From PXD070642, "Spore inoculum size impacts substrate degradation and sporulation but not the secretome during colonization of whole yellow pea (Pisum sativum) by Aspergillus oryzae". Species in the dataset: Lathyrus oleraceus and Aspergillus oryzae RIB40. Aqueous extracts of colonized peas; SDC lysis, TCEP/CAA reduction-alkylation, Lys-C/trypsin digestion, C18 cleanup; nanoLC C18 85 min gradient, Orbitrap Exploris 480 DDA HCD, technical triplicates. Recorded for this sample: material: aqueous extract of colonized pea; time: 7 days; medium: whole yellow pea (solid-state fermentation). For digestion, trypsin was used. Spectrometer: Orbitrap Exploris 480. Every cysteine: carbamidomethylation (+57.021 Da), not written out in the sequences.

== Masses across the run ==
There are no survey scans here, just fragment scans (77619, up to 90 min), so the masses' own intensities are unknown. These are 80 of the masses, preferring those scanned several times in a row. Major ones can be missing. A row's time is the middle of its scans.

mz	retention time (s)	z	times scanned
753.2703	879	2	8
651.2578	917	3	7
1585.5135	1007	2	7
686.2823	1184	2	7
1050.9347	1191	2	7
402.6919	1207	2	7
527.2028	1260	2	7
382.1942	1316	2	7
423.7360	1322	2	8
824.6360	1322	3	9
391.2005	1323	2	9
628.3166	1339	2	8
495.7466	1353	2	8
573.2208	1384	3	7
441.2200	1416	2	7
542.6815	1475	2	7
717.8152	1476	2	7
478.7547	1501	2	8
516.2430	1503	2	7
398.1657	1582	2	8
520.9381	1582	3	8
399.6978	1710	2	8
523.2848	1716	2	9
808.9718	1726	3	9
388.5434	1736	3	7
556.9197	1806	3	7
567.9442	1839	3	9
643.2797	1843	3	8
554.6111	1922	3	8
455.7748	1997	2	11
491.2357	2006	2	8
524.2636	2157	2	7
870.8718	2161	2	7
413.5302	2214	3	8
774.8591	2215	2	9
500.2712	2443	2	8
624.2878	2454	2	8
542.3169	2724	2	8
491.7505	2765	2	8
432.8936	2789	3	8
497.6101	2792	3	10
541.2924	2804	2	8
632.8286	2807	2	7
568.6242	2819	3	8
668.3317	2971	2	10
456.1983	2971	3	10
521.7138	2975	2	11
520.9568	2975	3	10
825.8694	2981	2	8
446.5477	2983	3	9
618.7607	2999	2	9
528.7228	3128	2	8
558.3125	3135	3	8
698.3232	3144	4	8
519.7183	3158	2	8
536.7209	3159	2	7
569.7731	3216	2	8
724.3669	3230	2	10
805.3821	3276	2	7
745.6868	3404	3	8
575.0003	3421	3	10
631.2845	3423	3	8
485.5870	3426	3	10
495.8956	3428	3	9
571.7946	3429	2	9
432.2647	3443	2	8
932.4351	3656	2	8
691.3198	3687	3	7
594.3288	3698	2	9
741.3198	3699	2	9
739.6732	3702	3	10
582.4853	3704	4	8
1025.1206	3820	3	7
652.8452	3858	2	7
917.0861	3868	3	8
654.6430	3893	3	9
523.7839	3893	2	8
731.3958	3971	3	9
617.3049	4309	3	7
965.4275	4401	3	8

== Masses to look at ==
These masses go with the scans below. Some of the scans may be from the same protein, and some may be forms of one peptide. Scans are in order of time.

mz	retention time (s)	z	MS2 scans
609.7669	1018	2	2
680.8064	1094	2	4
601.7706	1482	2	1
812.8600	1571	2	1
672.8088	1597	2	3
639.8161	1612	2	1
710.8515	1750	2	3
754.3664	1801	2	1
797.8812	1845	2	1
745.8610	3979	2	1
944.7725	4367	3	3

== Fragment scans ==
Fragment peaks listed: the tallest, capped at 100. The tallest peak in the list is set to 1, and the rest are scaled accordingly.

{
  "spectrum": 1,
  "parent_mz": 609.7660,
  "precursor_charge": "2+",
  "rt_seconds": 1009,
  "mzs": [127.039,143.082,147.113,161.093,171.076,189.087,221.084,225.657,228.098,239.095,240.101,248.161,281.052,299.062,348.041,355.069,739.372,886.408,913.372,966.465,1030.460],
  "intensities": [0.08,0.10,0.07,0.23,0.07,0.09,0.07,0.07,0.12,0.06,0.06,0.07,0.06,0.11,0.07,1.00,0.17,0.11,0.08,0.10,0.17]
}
Leading candidate: STGSM(+15.99)AEQYTK
Confidence: secure
Source protein: Glucoamylase (glaA, P36914)
Explained peaks:
147.113 y(1) +K
248.161 y(2) +T
739.372 y(6)
886.408 y(7) +M(+15.99)
1030.460 y(9) +GS
189.087 b(2) +ST
966.465 y(9)-CH4SO
171.076 b(2)-H2O
228.098 b(3)-H2O
161.093 a(2)

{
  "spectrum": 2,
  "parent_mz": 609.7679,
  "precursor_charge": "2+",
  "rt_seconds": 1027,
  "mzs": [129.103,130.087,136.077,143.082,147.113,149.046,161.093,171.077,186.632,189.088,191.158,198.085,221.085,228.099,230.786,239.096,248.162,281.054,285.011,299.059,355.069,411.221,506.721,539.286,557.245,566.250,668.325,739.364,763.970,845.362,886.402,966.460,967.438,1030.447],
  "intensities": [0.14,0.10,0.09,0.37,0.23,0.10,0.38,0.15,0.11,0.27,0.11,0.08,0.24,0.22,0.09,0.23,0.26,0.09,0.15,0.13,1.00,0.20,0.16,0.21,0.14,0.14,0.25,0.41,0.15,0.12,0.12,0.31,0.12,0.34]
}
The same precursor as scan 1 and at about the same time. Shared peaks include that scan's b(2), y(1), y(2), y(6), y(7) and y(9).
Leading candidate: STGSM(+15.99)AEQYTK
Confidence: secure
Source protein: Glucoamylase (glaA, P36914)
Explained peaks:
147.113 y(1) +K
248.162 y(2) +T
411.221 y(3) +Y
539.286 y(4) +Q
668.325 y(5) +E
739.364 y(6) +A
886.402 y(7) +M(+15.99)
1030.447 y(9) +GS
566.250 y(10)^2+ +T
189.088 b(2) +ST
129.103 y(1)-H2O
130.087 y(1)-NH3
966.460 y(9)-CH4SO
506.721 y(9)-H2O^2+
557.245 y(10)-H2O^2+
171.077 b(2)-H2O
228.099 b(3)-H2O
161.093 a(2)
136.077 Y immonium

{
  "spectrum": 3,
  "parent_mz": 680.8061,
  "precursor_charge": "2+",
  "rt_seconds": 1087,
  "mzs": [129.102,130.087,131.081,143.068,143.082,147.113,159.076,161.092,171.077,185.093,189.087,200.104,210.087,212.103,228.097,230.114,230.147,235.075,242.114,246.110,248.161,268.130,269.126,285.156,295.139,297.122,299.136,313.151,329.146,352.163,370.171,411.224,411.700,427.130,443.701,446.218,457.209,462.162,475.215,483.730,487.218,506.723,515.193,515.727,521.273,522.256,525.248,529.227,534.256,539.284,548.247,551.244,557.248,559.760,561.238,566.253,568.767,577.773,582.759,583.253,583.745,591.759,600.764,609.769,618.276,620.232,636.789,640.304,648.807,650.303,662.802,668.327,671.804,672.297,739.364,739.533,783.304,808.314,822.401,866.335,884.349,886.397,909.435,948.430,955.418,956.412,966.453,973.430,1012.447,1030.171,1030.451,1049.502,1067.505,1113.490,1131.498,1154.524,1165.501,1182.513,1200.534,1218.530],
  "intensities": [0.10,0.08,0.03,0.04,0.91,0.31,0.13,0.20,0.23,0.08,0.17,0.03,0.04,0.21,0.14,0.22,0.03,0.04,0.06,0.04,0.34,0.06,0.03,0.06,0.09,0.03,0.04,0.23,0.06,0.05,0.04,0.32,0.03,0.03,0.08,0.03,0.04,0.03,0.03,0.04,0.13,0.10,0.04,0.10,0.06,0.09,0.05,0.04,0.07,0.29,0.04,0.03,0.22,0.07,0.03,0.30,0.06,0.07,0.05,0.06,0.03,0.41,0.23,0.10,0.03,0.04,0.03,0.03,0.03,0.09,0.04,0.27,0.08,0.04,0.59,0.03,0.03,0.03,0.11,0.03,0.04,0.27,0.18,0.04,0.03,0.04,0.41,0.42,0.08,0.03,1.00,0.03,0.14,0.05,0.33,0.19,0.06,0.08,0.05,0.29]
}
Relative to scan 2, the neutral mass is about 142.08 Da heavier. Recurring here: scan 2's y(2), y(3), y(4), y(5), y(6), y(7), y(9) and y(10)^2+.
Leading candidate: AASTGSM(+15.99)AEQYTK
Confidence: secure
Source protein: Glucoamylase (glaA, P36914)
Explained peaks:
147.113 y(1) +K
248.161 y(2) +T
411.224 y(3) +Y
539.284 y(4) +Q
668.327 y(5) +E
739.364 y(6) +A
886.397 y(7) +M(+15.99)
443.701 y(7)^2+
973.430 y(8) +S
487.218 y(8)^2+
1030.451 y(9) +G
515.727 y(9)^2+
1131.498 y(10) +T
566.253 y(10)^2+
1218.530 y(11) +S
609.769 y(11)^2+
143.082 b(2) +AA
230.114 b(3) +S
475.215 b(6) +TGS
129.102 y(1)-H2O
130.087 y(1)-NH3
230.147 y(2)-H2O
521.273 y(4)-H2O
522.256 y(4)-NH3
822.401 y(7)-CH4SO
411.700 y(7)-CH4SO^2+
909.435 y(8)-CH4SO
955.418 y(8)-H2O
956.412 y(8)-NH3
966.453 y(9)-CH4SO
1012.447 y(9)-H2O
483.730 y(9)-CH4SO^2+
506.723 y(9)-H2O^2+
1067.505 y(10)-CH4SO
1113.490 y(10)-H2O
534.256 y(10)-CH4SO^2+
557.248 y(10)-H2O^2+
577.773 y(11)-CH4SO^2+
600.764 y(11)-H2O^2+
212.103 b(3)-H2O
313.151 b(4)-H2O
370.171 b(5)-H2O
457.209 b(6)-H2O
648.807 precursor-CH4SO^2+
671.804 precursor-H2O^2+
672.297 precursor-NH3^2+
131.081 int. AS-CO
159.076 int. AS
161.092 int. ST-CO
171.077 int. ST-H2O
189.087 int. ST
228.097 int. STG-H2O
235.075 int. SM(+15.99)
246.110 int. STG
329.146 int. AEQ

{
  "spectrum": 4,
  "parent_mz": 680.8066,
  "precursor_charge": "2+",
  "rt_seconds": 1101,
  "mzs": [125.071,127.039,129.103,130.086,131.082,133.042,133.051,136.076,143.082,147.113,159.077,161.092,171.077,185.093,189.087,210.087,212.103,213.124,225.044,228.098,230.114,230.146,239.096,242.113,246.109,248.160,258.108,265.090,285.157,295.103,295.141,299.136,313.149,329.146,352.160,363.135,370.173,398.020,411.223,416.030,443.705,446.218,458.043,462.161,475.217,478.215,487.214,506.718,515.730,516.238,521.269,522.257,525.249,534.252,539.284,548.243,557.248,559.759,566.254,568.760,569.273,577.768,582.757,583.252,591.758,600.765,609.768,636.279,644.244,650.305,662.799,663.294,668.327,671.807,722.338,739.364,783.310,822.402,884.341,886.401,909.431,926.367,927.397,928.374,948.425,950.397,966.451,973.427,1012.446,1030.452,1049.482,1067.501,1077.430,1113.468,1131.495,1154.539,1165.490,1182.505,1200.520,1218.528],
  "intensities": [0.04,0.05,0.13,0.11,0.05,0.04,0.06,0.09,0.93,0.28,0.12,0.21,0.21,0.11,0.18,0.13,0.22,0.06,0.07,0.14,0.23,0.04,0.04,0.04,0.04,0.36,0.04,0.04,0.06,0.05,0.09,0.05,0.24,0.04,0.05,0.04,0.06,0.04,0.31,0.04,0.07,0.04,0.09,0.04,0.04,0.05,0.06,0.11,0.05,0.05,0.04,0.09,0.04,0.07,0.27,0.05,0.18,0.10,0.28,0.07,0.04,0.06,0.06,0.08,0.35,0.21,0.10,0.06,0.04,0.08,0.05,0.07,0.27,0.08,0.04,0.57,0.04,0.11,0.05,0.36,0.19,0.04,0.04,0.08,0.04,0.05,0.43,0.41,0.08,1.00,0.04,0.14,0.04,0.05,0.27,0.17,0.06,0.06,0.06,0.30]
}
The same precursor as scan 3 and at about the same time. The peaks in common include scan 3's y(8), y(8)^2+, y(9), y(9)^2+, y(10), y(10)^2+, y(11) and y(11)^2+.
Leading candidate: AASTGSM(+15.99)AEQYTK
Confidence: secure
Source protein: Glucoamylase (glaA, P36914)
Explained peaks:
147.113 y(1) +K
248.160 y(2) +T
411.223 y(3) +Y
539.284 y(4) +Q
668.327 y(5) +E
739.364 y(6) +A
886.401 y(7) +M(+15.99)
443.705 y(7)^2+
973.427 y(8) +S
487.214 y(8)^2+
1030.452 y(9) +G
515.730 y(9)^2+
1131.495 y(10) +T
566.254 y(10)^2+
1218.528 y(11) +S
609.768 y(11)^2+
143.082 b(2) +AA
230.114 b(3) +S
475.217 b(6) +TGS
950.397 b(10)
1113.468 b(11) +Y
129.103 y(1)-H2O
130.086 y(1)-NH3
230.146 y(2)-H2O
521.269 y(4)-H2O
522.257 y(4)-NH3
650.305 y(5)-H2O
722.338 y(6)-NH3
822.402 y(7)-CH4SO
909.431 y(8)-CH4SO
478.215 y(8)-H2O^2+
966.451 y(9)-CH4SO
1012.446 y(9)-H2O
506.718 y(9)-H2O^2+
1067.501 y(10)-CH4SO
534.252 y(10)-CH4SO^2+
557.248 y(10)-H2O^2+
1154.539 y(11)-CH4SO
1200.520 y(11)-H2O
577.768 y(11)-CH4SO^2+
600.765 y(11)-H2O^2+
636.279 y(12)-H2O^2+
125.071 b(2)-H2O
212.103 b(3)-H2O
313.149 b(4)-H2O
370.173 b(5)-H2O
671.807 precursor-H2O^2+
131.082 int. AS-CO
159.077 int. AS
161.092 int. ST-CO
171.077 int. ST-H2O
189.087 int. ST
228.098 int. STG-H2O
246.109 int. STG
258.108 int. EQ
329.146 int. AEQ
363.135 int. GSM(+15.99)A
136.076 Y immonium

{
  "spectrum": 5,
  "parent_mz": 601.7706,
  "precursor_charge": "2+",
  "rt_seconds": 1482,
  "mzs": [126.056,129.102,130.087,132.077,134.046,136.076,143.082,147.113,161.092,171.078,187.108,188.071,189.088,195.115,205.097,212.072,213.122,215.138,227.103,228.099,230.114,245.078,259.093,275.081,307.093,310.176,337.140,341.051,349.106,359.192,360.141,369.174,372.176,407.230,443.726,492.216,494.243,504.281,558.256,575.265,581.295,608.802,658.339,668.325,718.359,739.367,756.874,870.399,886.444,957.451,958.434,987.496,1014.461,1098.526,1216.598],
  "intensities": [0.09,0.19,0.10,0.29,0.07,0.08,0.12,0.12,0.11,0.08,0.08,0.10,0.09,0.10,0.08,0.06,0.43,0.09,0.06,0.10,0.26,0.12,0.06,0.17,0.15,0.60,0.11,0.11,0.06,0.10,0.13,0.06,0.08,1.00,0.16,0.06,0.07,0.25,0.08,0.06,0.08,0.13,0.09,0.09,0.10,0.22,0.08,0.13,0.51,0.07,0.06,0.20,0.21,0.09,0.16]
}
Relative to scan 1, the neutral mass is about 15.99 Da lighter. The peaks in common include that scan's b(2), y(1) and y(6). Shifted by that mass: that scan's y(7) to 870.399, y(9) to 1014.461.
Leading candidate: STGSMAEQYTK
Confidence: secure
Source protein: Glucoamylase (glaA, P36914)
Explained peaks:
147.113 y(1) +K
668.325 y(5)
739.367 y(6) +A
870.399 y(7) +M
957.451 y(8) +S
1014.461 y(9) +G
558.256 y(10)^2+ +T
189.088 b(2) +ST
129.102 y(1)-H2O
130.087 y(1)-NH3
171.078 b(2)-H2O
228.099 b(3)-H2O
161.092 a(2)
136.076 Y immonium

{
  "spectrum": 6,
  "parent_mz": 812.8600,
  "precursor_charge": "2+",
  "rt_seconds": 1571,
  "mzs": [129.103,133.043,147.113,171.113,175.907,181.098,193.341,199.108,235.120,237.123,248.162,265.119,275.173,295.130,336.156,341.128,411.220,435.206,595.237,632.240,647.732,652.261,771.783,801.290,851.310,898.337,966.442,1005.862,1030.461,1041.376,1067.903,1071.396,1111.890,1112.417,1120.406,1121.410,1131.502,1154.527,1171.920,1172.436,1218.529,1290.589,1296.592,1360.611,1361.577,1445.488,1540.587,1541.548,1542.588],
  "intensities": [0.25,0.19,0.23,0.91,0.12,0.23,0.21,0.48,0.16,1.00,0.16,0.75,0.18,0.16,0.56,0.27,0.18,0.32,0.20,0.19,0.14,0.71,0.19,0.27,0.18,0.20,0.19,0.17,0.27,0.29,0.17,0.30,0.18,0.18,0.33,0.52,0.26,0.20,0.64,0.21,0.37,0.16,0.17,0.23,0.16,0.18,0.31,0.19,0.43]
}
Against scan 4, the neutral mass is about 264.11 Da heavier. Shared peaks include that scan's y(1), y(2), y(3), y(9), y(10) and y(11).
Leading candidate: TYAASTGSM(+15.99)AEQYTK
Confidence: secure
Source protein: Glucoamylase (glaA, P36914)
Explained peaks:
147.113 y(1) +K
248.162 y(2) +T
411.220 y(3) +Y
1030.461 y(9)
1131.502 y(10) +T
1218.529 y(11) +S
1360.611 y(13) +AA
265.119 b(2) +TY
336.156 b(3) +A
129.103 y(1)-H2O
237.123 a(2)

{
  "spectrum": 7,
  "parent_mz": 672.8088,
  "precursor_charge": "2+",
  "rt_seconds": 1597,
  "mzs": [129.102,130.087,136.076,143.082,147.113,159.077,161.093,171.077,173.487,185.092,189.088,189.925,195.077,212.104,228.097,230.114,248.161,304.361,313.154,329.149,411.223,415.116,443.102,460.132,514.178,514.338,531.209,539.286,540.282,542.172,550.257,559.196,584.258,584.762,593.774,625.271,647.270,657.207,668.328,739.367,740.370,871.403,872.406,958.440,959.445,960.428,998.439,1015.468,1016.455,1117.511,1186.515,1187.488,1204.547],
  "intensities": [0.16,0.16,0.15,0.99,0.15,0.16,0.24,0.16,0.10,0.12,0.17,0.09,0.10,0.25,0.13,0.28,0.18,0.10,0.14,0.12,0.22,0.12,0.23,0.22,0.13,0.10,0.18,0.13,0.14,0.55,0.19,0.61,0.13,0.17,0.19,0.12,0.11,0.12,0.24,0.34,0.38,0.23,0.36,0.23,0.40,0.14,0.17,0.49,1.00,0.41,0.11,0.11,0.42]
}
Relative to scan 3, the neutral mass is about 15.99 Da lighter. The peaks in common include scan 3's b(2), b(3), y(1), y(2), y(3), y(4), y(5) and y(6).
Leading candidate: AASTGSMAEQYTK
Confidence: secure
Source protein: Glucoamylase (glaA, P36914)
Explained peaks:
147.113 y(1) +K
248.161 y(2) +T
411.223 y(3) +Y
539.286 y(4) +Q
668.328 y(5) +E
739.367 y(6) +A
143.082 b(2) +AA
230.114 b(3) +S
129.102 y(1)-H2O
130.087 y(1)-NH3
212.104 b(3)-H2O
313.154 b(4)-H2O
329.149 int. AEQ
136.076 Y immonium

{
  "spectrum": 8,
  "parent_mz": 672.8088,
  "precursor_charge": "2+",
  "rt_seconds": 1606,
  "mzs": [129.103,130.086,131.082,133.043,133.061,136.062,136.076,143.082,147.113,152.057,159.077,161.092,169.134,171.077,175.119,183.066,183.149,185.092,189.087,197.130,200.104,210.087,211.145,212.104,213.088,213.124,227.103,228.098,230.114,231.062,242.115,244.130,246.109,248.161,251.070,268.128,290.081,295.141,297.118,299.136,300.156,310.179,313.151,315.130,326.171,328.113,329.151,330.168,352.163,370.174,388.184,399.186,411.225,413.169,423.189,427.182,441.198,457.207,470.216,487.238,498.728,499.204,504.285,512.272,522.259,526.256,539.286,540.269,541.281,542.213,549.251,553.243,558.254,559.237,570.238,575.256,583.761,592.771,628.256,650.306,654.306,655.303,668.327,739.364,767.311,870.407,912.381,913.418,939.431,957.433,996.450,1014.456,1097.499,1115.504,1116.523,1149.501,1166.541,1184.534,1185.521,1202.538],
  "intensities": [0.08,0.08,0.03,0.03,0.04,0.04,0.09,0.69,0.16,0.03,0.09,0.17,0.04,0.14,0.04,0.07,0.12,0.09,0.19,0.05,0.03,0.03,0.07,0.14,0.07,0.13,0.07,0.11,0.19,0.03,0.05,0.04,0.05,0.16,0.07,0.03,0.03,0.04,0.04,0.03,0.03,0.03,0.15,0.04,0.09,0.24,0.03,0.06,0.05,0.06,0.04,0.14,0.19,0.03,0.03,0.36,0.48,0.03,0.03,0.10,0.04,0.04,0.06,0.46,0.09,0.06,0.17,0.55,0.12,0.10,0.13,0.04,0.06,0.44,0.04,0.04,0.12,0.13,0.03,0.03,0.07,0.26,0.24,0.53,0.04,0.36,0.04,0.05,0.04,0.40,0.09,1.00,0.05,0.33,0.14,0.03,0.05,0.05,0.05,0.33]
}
Same precursor as scan 7 and at about the same time. The peaks in common include that scan's b(2), b(3), y(1), y(2), y(3), y(4), y(5) and y(6).
Leading candidate: AASTGSMAEQYTK
Confidence: secure
Source protein: Glucoamylase (glaA, P36914)
Explained peaks:
147.113 y(1) +K
248.161 y(2) +T
411.225 y(3) +Y
539.286 y(4) +Q
668.327 y(5) +E
739.364 y(6) +A
870.407 y(7) +M
957.433 y(8) +S
1014.456 y(9) +G
1115.504 y(10) +T
558.254 y(10)^2+
1202.538 y(11) +S
143.082 b(2) +AA
230.114 b(3) +S
388.184 b(5) +TG
129.103 y(1)-H2O
130.086 y(1)-NH3
522.259 y(4)-NH3
939.431 y(8)-H2O
470.216 y(8)-H2O^2+
996.450 y(9)-H2O
498.728 y(9)-H2O^2+
1097.499 y(10)-H2O
549.251 y(10)-H2O^2+
1184.534 y(11)-H2O
1185.521 y(11)-NH3
592.771 y(11)-H2O^2+
212.104 b(3)-H2O
313.151 b(4)-H2O
370.174 b(5)-H2O
457.207 b(6)-H2O
131.082 int. AS-CO
159.077 int. AS
161.092 int. ST-CO
171.077 int. ST-H2O
189.087 int. ST
228.098 int. STG-H2O
246.109 int. STG
136.076 Y immonium

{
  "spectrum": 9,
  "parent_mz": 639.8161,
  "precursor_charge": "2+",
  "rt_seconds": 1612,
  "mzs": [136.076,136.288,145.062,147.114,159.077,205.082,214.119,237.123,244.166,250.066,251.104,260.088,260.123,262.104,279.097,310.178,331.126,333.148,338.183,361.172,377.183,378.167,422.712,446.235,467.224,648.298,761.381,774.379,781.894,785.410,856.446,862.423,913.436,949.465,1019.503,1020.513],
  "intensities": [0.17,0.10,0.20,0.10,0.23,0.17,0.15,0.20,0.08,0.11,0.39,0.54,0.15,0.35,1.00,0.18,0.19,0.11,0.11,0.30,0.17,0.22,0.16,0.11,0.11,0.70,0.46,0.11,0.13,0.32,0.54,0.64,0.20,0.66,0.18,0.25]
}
Leading candidate: TGTYASSTTVYK
Confidence: secure
Source protein: Glucoamylase (glaA, P36914)
Explained peaks:
147.114 y(1) +K
310.178 y(2) +Y
785.410 y(7)
856.446 y(8) +A
1019.503 y(9) +Y
159.077 b(2) +TG
260.123 b(3) +T
136.076 Y immonium

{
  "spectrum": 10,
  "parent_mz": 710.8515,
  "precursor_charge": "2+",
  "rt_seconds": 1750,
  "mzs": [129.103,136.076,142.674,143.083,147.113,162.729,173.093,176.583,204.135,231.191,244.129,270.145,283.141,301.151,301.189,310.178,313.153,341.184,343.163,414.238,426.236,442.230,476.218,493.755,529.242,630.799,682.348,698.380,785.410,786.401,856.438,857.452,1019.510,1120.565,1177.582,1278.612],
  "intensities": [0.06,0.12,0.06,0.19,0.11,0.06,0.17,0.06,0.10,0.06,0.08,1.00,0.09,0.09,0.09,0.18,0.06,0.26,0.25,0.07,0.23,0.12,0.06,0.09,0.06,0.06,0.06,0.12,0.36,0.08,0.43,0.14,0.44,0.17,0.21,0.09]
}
Compared with scan 9, this peptide measures about 142.07 Da heavier. Shared peaks include that scan's y(1), y(2), y(7), y(8) and y(9). Moved by the same mass: that scan's b(2) to 301.151 (b(4) here).
Leading candidate: AATGTYASSTTVYK
Confidence: secure
Source protein: Glucoamylase (glaA, P36914)
Explained peaks:
147.113 y(1) +K
310.178 y(2) +Y
698.380 y(6)
785.410 y(7) +S
856.438 y(8) +A
1019.510 y(9) +Y
1120.565 y(10) +T
1177.582 y(11) +G
1278.612 y(12) +T
143.083 b(2) +AA
244.129 b(3) +T
301.151 b(4) +G
129.103 y(1)-H2O
630.799 y(12)-H2O^2+
283.141 b(4)-H2O
173.093 int. AT
136.076 Y immonium

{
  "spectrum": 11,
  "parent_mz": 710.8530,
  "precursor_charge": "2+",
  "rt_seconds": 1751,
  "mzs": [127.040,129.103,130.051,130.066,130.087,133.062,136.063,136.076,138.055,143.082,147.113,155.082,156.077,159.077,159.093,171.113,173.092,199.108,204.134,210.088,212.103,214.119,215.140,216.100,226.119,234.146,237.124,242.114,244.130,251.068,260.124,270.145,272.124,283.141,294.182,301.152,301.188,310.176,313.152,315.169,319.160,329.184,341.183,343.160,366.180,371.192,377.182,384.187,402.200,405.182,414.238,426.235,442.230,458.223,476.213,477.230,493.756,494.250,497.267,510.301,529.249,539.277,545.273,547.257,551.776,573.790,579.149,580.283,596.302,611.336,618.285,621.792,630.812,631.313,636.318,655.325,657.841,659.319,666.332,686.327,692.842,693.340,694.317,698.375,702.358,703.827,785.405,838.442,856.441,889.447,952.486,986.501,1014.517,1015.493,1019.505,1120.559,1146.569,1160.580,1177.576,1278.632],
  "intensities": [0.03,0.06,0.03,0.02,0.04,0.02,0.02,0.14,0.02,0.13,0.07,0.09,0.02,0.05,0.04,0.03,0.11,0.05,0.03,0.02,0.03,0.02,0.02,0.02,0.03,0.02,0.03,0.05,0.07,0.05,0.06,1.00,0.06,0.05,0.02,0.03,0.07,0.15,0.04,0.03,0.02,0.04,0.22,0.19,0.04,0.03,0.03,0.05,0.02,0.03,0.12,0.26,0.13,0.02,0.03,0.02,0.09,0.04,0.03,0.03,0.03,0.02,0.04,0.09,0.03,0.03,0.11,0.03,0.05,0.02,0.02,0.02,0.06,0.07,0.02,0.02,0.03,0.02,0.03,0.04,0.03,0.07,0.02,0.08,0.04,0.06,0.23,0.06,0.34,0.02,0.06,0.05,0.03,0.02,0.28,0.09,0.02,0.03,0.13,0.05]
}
The same precursor as scan 10 and at about the same time. Recurring here: scan 10's y(2), y(6), y(7), y(8), y(9), y(10), y(11) and y(12).
Leading candidate: AATGTYASSTTVYK
Confidence: secure
Source protein: Glucoamylase (glaA, P36914)
Explained peaks:
147.113 y(1) +K
310.176 y(2) +Y
510.301 y(4) +TV
611.336 y(5) +T
698.375 y(6) +S
785.405 y(7) +S
856.441 y(8) +A
1019.505 y(9) +Y
1120.559 y(10) +T
1177.576 y(11) +G
1278.632 y(12) +T
143.082 b(2) +AA
244.130 b(3) +T
301.152 b(4) +G
402.200 b(5) +T
129.103 y(1)-H2O
130.087 y(1)-NH3
838.442 y(8)-H2O
551.776 y(10)-H2O^2+
580.283 y(11)-H2O^2+
630.812 y(12)-H2O^2+
631.313 y(12)-NH3^2+
666.332 y(13)-H2O^2+
226.119 b(3)-H2O
283.141 b(4)-H2O
384.187 b(5)-H2O
547.257 b(6)-H2O
618.285 b(7)-H2O
242.114 int. TGT-H2O
260.124 int. TGT
136.076 Y immonium

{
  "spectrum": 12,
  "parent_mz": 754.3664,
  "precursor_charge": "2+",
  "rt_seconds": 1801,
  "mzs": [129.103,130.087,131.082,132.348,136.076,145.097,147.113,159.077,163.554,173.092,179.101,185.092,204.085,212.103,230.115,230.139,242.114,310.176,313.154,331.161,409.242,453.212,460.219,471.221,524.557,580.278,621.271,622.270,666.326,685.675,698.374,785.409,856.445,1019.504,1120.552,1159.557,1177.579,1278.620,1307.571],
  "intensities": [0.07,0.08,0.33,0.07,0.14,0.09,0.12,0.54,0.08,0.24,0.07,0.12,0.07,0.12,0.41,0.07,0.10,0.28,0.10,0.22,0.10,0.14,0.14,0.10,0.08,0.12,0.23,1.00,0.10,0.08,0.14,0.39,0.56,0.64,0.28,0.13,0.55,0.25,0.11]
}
Compared with scan 11, this peptide measures about 87.03 Da heavier. Shared peaks include that scan's y(2), y(6), y(7), y(8), y(9), y(10), y(11) and y(12). Shifted by that mass: that scan's b(2) to 230.115 (b(3) here), b(3) to 331.161 (b(4) here).
Leading candidate: SAATGTYASSTTVYK
Confidence: secure
Source protein: Glucoamylase (glaA, P36914)
Explained peaks:
147.113 y(1) +K
310.176 y(2) +Y
409.242 y(3) +V
698.374 y(6) +STT
785.409 y(7) +S
856.445 y(8) +A
1019.504 y(9) +Y
1120.552 y(10) +T
1177.579 y(11) +G
1278.620 y(12) +T
159.077 b(2) +SA
230.115 b(3) +A
331.161 b(4) +T
129.103 y(1)-H2O
130.087 y(1)-NH3
1159.557 y(11)-H2O
580.278 y(11)-H2O^2+
666.326 y(13)-H2O^2+
212.103 b(3)-H2O
313.154 b(4)-H2O
471.221 b(6)-H2O
131.082 a(2)
145.097 int. AT-CO
173.092 int. AT
136.076 Y immonium

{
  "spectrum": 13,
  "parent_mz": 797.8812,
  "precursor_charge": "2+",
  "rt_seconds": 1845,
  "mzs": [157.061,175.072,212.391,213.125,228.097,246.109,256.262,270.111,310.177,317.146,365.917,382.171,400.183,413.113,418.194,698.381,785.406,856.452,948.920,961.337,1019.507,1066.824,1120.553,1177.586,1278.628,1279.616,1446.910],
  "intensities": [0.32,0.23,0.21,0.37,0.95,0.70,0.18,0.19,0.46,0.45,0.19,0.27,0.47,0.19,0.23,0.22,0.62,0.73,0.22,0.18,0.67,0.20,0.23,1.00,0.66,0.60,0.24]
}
Compared with scan 12, the neutral mass is about 87.03 Da heavier. Recurring here: scan 12's y(2), y(6), y(7), y(8), y(9), y(10), y(11) and y(12). Shifted by that mass: that scan's b(2) to 246.109 (b(3) here), b(3) to 317.146 (b(4) here), b(4) to 418.194 (b(5) here).
Leading candidate: SSAATGTYASSTTVYK
Confidence: secure
Source protein: Glucoamylase (glaA, P36914)
Explained peaks:
310.177 y(2) +YK
698.381 y(6)
785.406 y(7) +S
856.452 y(8) +A
1019.507 y(9) +Y
1120.553 y(10) +T
1177.586 y(11) +G
1278.628 y(12) +T
175.072 b(2) +SS
246.109 b(3) +A
317.146 b(4) +A
418.194 b(5) +T
157.061 b(2)-H2O
228.097 b(3)-H2O
400.183 b(5)-H2O

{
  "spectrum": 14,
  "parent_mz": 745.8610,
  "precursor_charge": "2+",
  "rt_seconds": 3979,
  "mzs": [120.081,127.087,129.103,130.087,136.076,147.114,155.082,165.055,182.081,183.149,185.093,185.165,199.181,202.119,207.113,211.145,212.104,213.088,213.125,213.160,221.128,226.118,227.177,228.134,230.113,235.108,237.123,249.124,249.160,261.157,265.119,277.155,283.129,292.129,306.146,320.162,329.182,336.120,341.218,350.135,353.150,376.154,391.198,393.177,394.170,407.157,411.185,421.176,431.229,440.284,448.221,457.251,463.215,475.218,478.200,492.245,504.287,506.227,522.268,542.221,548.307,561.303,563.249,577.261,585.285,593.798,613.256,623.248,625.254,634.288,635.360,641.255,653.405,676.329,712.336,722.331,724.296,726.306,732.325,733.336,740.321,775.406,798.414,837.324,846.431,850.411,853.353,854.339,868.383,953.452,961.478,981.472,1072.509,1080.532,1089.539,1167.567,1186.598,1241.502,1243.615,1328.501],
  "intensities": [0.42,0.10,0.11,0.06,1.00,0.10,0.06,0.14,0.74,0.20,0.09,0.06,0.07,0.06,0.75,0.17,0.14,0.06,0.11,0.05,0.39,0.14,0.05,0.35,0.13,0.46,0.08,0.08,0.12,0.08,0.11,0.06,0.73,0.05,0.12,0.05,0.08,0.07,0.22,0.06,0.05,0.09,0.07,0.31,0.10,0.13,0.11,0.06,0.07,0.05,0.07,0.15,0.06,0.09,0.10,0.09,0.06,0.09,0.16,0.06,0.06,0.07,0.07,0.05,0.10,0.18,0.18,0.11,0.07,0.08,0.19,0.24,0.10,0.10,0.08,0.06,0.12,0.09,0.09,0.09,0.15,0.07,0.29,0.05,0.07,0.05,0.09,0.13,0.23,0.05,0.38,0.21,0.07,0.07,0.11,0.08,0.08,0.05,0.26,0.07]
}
Leading candidate: AYADGYVQIVQTY
Confidence: secure
Source protein: Glucoamylase (glaA, P36914)
Explained peaks:
182.081 y(1) +Y
283.129 y(2) +T
411.185 y(3) +Q
235.108 b(2) +AY
306.146 b(3) +A
421.176 b(4) +D
478.200 b(5) +G
641.255 b(6) +Y
740.321 b(7) +V
868.383 b(8) +Q
981.472 b(9) +I
1080.532 b(10) +V
265.119 y(2)-H2O
393.177 y(3)-H2O
492.245 y(4)-H2O
1167.567 y(10)-H2O
623.248 b(6)-H2O
207.113 a(2)
320.162 int. GYV
329.182 int. VQT
336.120 int. DGY
341.218 int. VQI
350.135 int. YAD
391.198 int. YVQ
407.157 int. YADG
440.284 int. VQIV
448.221 int. GYVQ
136.076 Y immonium

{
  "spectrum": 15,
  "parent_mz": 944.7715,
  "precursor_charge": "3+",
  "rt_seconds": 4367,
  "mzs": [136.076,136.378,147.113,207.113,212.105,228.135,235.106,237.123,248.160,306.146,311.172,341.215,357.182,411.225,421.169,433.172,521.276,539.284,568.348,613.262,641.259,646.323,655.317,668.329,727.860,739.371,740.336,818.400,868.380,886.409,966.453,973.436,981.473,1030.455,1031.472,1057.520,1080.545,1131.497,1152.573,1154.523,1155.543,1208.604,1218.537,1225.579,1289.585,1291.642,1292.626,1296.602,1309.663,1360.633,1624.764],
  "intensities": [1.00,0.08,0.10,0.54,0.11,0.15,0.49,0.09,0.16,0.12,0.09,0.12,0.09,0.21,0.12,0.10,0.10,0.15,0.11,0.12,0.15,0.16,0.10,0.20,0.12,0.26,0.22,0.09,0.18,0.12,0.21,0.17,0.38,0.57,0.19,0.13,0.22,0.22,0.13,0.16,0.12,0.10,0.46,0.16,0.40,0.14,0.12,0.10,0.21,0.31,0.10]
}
Compared with scan 6, the neutral mass is about 1207.59 Da heavier. Recurring here: that scan's y(1), y(2), y(3), y(9), y(10) and y(11).
Leading candidate: AYADGYVQIVQTYAASTGSM(+15.99)AEQYTK
Confidence: secure
Source protein: Glucoamylase (glaA, P36914)
Explained peaks:
147.113 y(1) +K
248.160 y(2) +T
411.225 y(3) +Y
539.284 y(4) +Q
668.329 y(5) +E
739.371 y(6) +A
886.409 y(7) +M(+15.99)
973.436 y(8) +S
1030.455 y(9) +G
1131.497 y(10) +T
1218.537 y(11) +S
1289.585 y(12) +A
235.106 b(2) +AY
306.146 b(3) +A
421.169 b(4) +D
641.259 b(6) +GY
740.336 b(7) +V
868.380 b(8) +Q
981.473 b(9) +I
1080.545 b(10) +V
1208.604 b(11) +Q
1309.663 b(12) +T
521.276 y(4)-H2O
966.453 y(9)-CH4SO
1225.579 y(12)-CH4SO
1291.642 b(12)-H2O
1292.626 b(12)-NH3
207.113 a(2)
613.262 a(6)
228.135 int. VQ
136.076 Y immonium

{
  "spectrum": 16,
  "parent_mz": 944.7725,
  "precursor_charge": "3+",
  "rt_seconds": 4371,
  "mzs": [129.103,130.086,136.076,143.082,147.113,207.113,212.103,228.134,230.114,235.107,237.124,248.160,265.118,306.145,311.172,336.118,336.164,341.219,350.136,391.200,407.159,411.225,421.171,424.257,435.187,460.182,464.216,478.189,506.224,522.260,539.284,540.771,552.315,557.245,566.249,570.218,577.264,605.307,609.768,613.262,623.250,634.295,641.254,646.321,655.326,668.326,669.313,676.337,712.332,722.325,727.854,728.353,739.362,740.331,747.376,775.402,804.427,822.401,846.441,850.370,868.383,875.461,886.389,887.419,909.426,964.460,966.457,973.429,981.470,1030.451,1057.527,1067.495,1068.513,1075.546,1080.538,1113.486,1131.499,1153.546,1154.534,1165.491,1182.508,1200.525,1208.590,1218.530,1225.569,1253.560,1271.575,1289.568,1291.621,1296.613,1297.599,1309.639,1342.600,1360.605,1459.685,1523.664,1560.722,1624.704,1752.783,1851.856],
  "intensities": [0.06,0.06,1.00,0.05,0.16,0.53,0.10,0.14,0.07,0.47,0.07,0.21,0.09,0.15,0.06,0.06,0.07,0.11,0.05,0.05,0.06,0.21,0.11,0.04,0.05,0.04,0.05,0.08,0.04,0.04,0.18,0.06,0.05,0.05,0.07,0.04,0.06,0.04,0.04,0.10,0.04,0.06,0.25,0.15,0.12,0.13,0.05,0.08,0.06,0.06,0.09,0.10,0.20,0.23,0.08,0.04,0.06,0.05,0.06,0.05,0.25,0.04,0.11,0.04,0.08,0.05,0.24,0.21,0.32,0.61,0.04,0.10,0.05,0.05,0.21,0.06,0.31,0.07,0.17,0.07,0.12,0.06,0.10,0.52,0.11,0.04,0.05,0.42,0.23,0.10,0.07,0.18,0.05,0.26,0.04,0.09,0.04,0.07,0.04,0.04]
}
The same precursor as scan 15 and at about the same time. Recurring here: scan 15's y(4), y(5), y(6), y(8), y(9), y(10), y(11) and y(12).
Leading candidate: AYADGYVQIVQTYAASTGSM(+15.99)AEQYTK
Confidence: secure
Source protein: Glucoamylase (glaA, P36914)
Explained peaks:
147.113 y(1) +K
248.160 y(2) +T
411.225 y(3) +Y
539.284 y(4) +Q
668.326 y(5) +E
739.362 y(6) +A
886.389 y(7) +M(+15.99)
973.429 y(8) +S
1030.451 y(9) +G
1131.499 y(10) +T
566.249 y(10)^2+
1218.530 y(11) +S
609.768 y(11)^2+
1289.568 y(12) +A
1360.605 y(13) +A
1523.664 y(14) +Y
1624.704 y(15) +T
1752.783 y(16) +Q
1851.856 y(17) +V
235.107 b(2) +AY
306.145 b(3) +A
421.171 b(4) +D
478.189 b(5) +G
641.254 b(6) +Y
740.331 b(7) +V
868.383 b(8) +Q
981.470 b(9) +I
1080.538 b(10) +V
1208.590 b(11) +Q
1309.639 b(12) +T
129.103 y(1)-H2O
130.086 y(1)-NH3
522.260 y(4)-NH3
822.401 y(7)-CH4SO
435.187 y(7)-NH3^2+
909.426 y(8)-CH4SO
966.457 y(9)-CH4SO
1067.495 y(10)-CH4SO
1113.486 y(10)-H2O
557.245 y(10)-H2O^2+
1154.534 y(11)-CH4SO
1200.525 y(11)-H2O
1225.569 y(12)-CH4SO
1271.575 y(12)-H2O
1296.613 y(13)-CH4SO
1342.600 y(13)-H2O
1560.722 y(15)-CH4SO
460.182 b(5)-H2O
623.250 b(6)-H2O
850.370 b(8)-H2O
1291.621 b(12)-H2O
207.113 a(2)
613.262 a(6)
712.332 a(7)
143.082 int. AA
212.103 int. QT-H2O
228.134 int. VQ
230.114 int. QT
237.124 int. TY-CO
265.118 int. TY
336.118 int. DGY
341.219 int. VQI
350.136 int. YAD
391.200 int. YVQ
407.159 int. YADG
464.216 int. QTYA
136.076 Y immonium

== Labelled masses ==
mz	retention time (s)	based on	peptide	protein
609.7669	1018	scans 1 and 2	STGSM(+15.99)AEQYTK	glaA
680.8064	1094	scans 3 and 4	AASTGSM(+15.99)AEQYTK	glaA
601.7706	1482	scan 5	STGSMAEQYTK	glaA
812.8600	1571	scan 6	TYAASTGSM(+15.99)AEQYTK	glaA
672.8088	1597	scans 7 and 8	AASTGSMAEQYTK	glaA
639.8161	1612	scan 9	TGTYASSTTVYK	glaA
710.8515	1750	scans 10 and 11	AATGTYASSTTVYK	glaA
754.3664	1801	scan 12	SAATGTYASSTTVYK	glaA
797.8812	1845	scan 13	SSAATGTYASSTTVYK	glaA
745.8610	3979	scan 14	AYADGYVQIVQTY	glaA
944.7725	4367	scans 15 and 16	AYADGYVQIVQTYAASTGSM(+15.99)AEQYTK	glaA

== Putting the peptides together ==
- Scans 1, 2, 3, 4, 5, 6, 7, 8, 9, 10, 11, 12, 13, 14, 15 and 16: 9 peptides of Glucoamylase (glaA, P36914). These scans cover residues 382-397 and 405-430 of its 612 residues.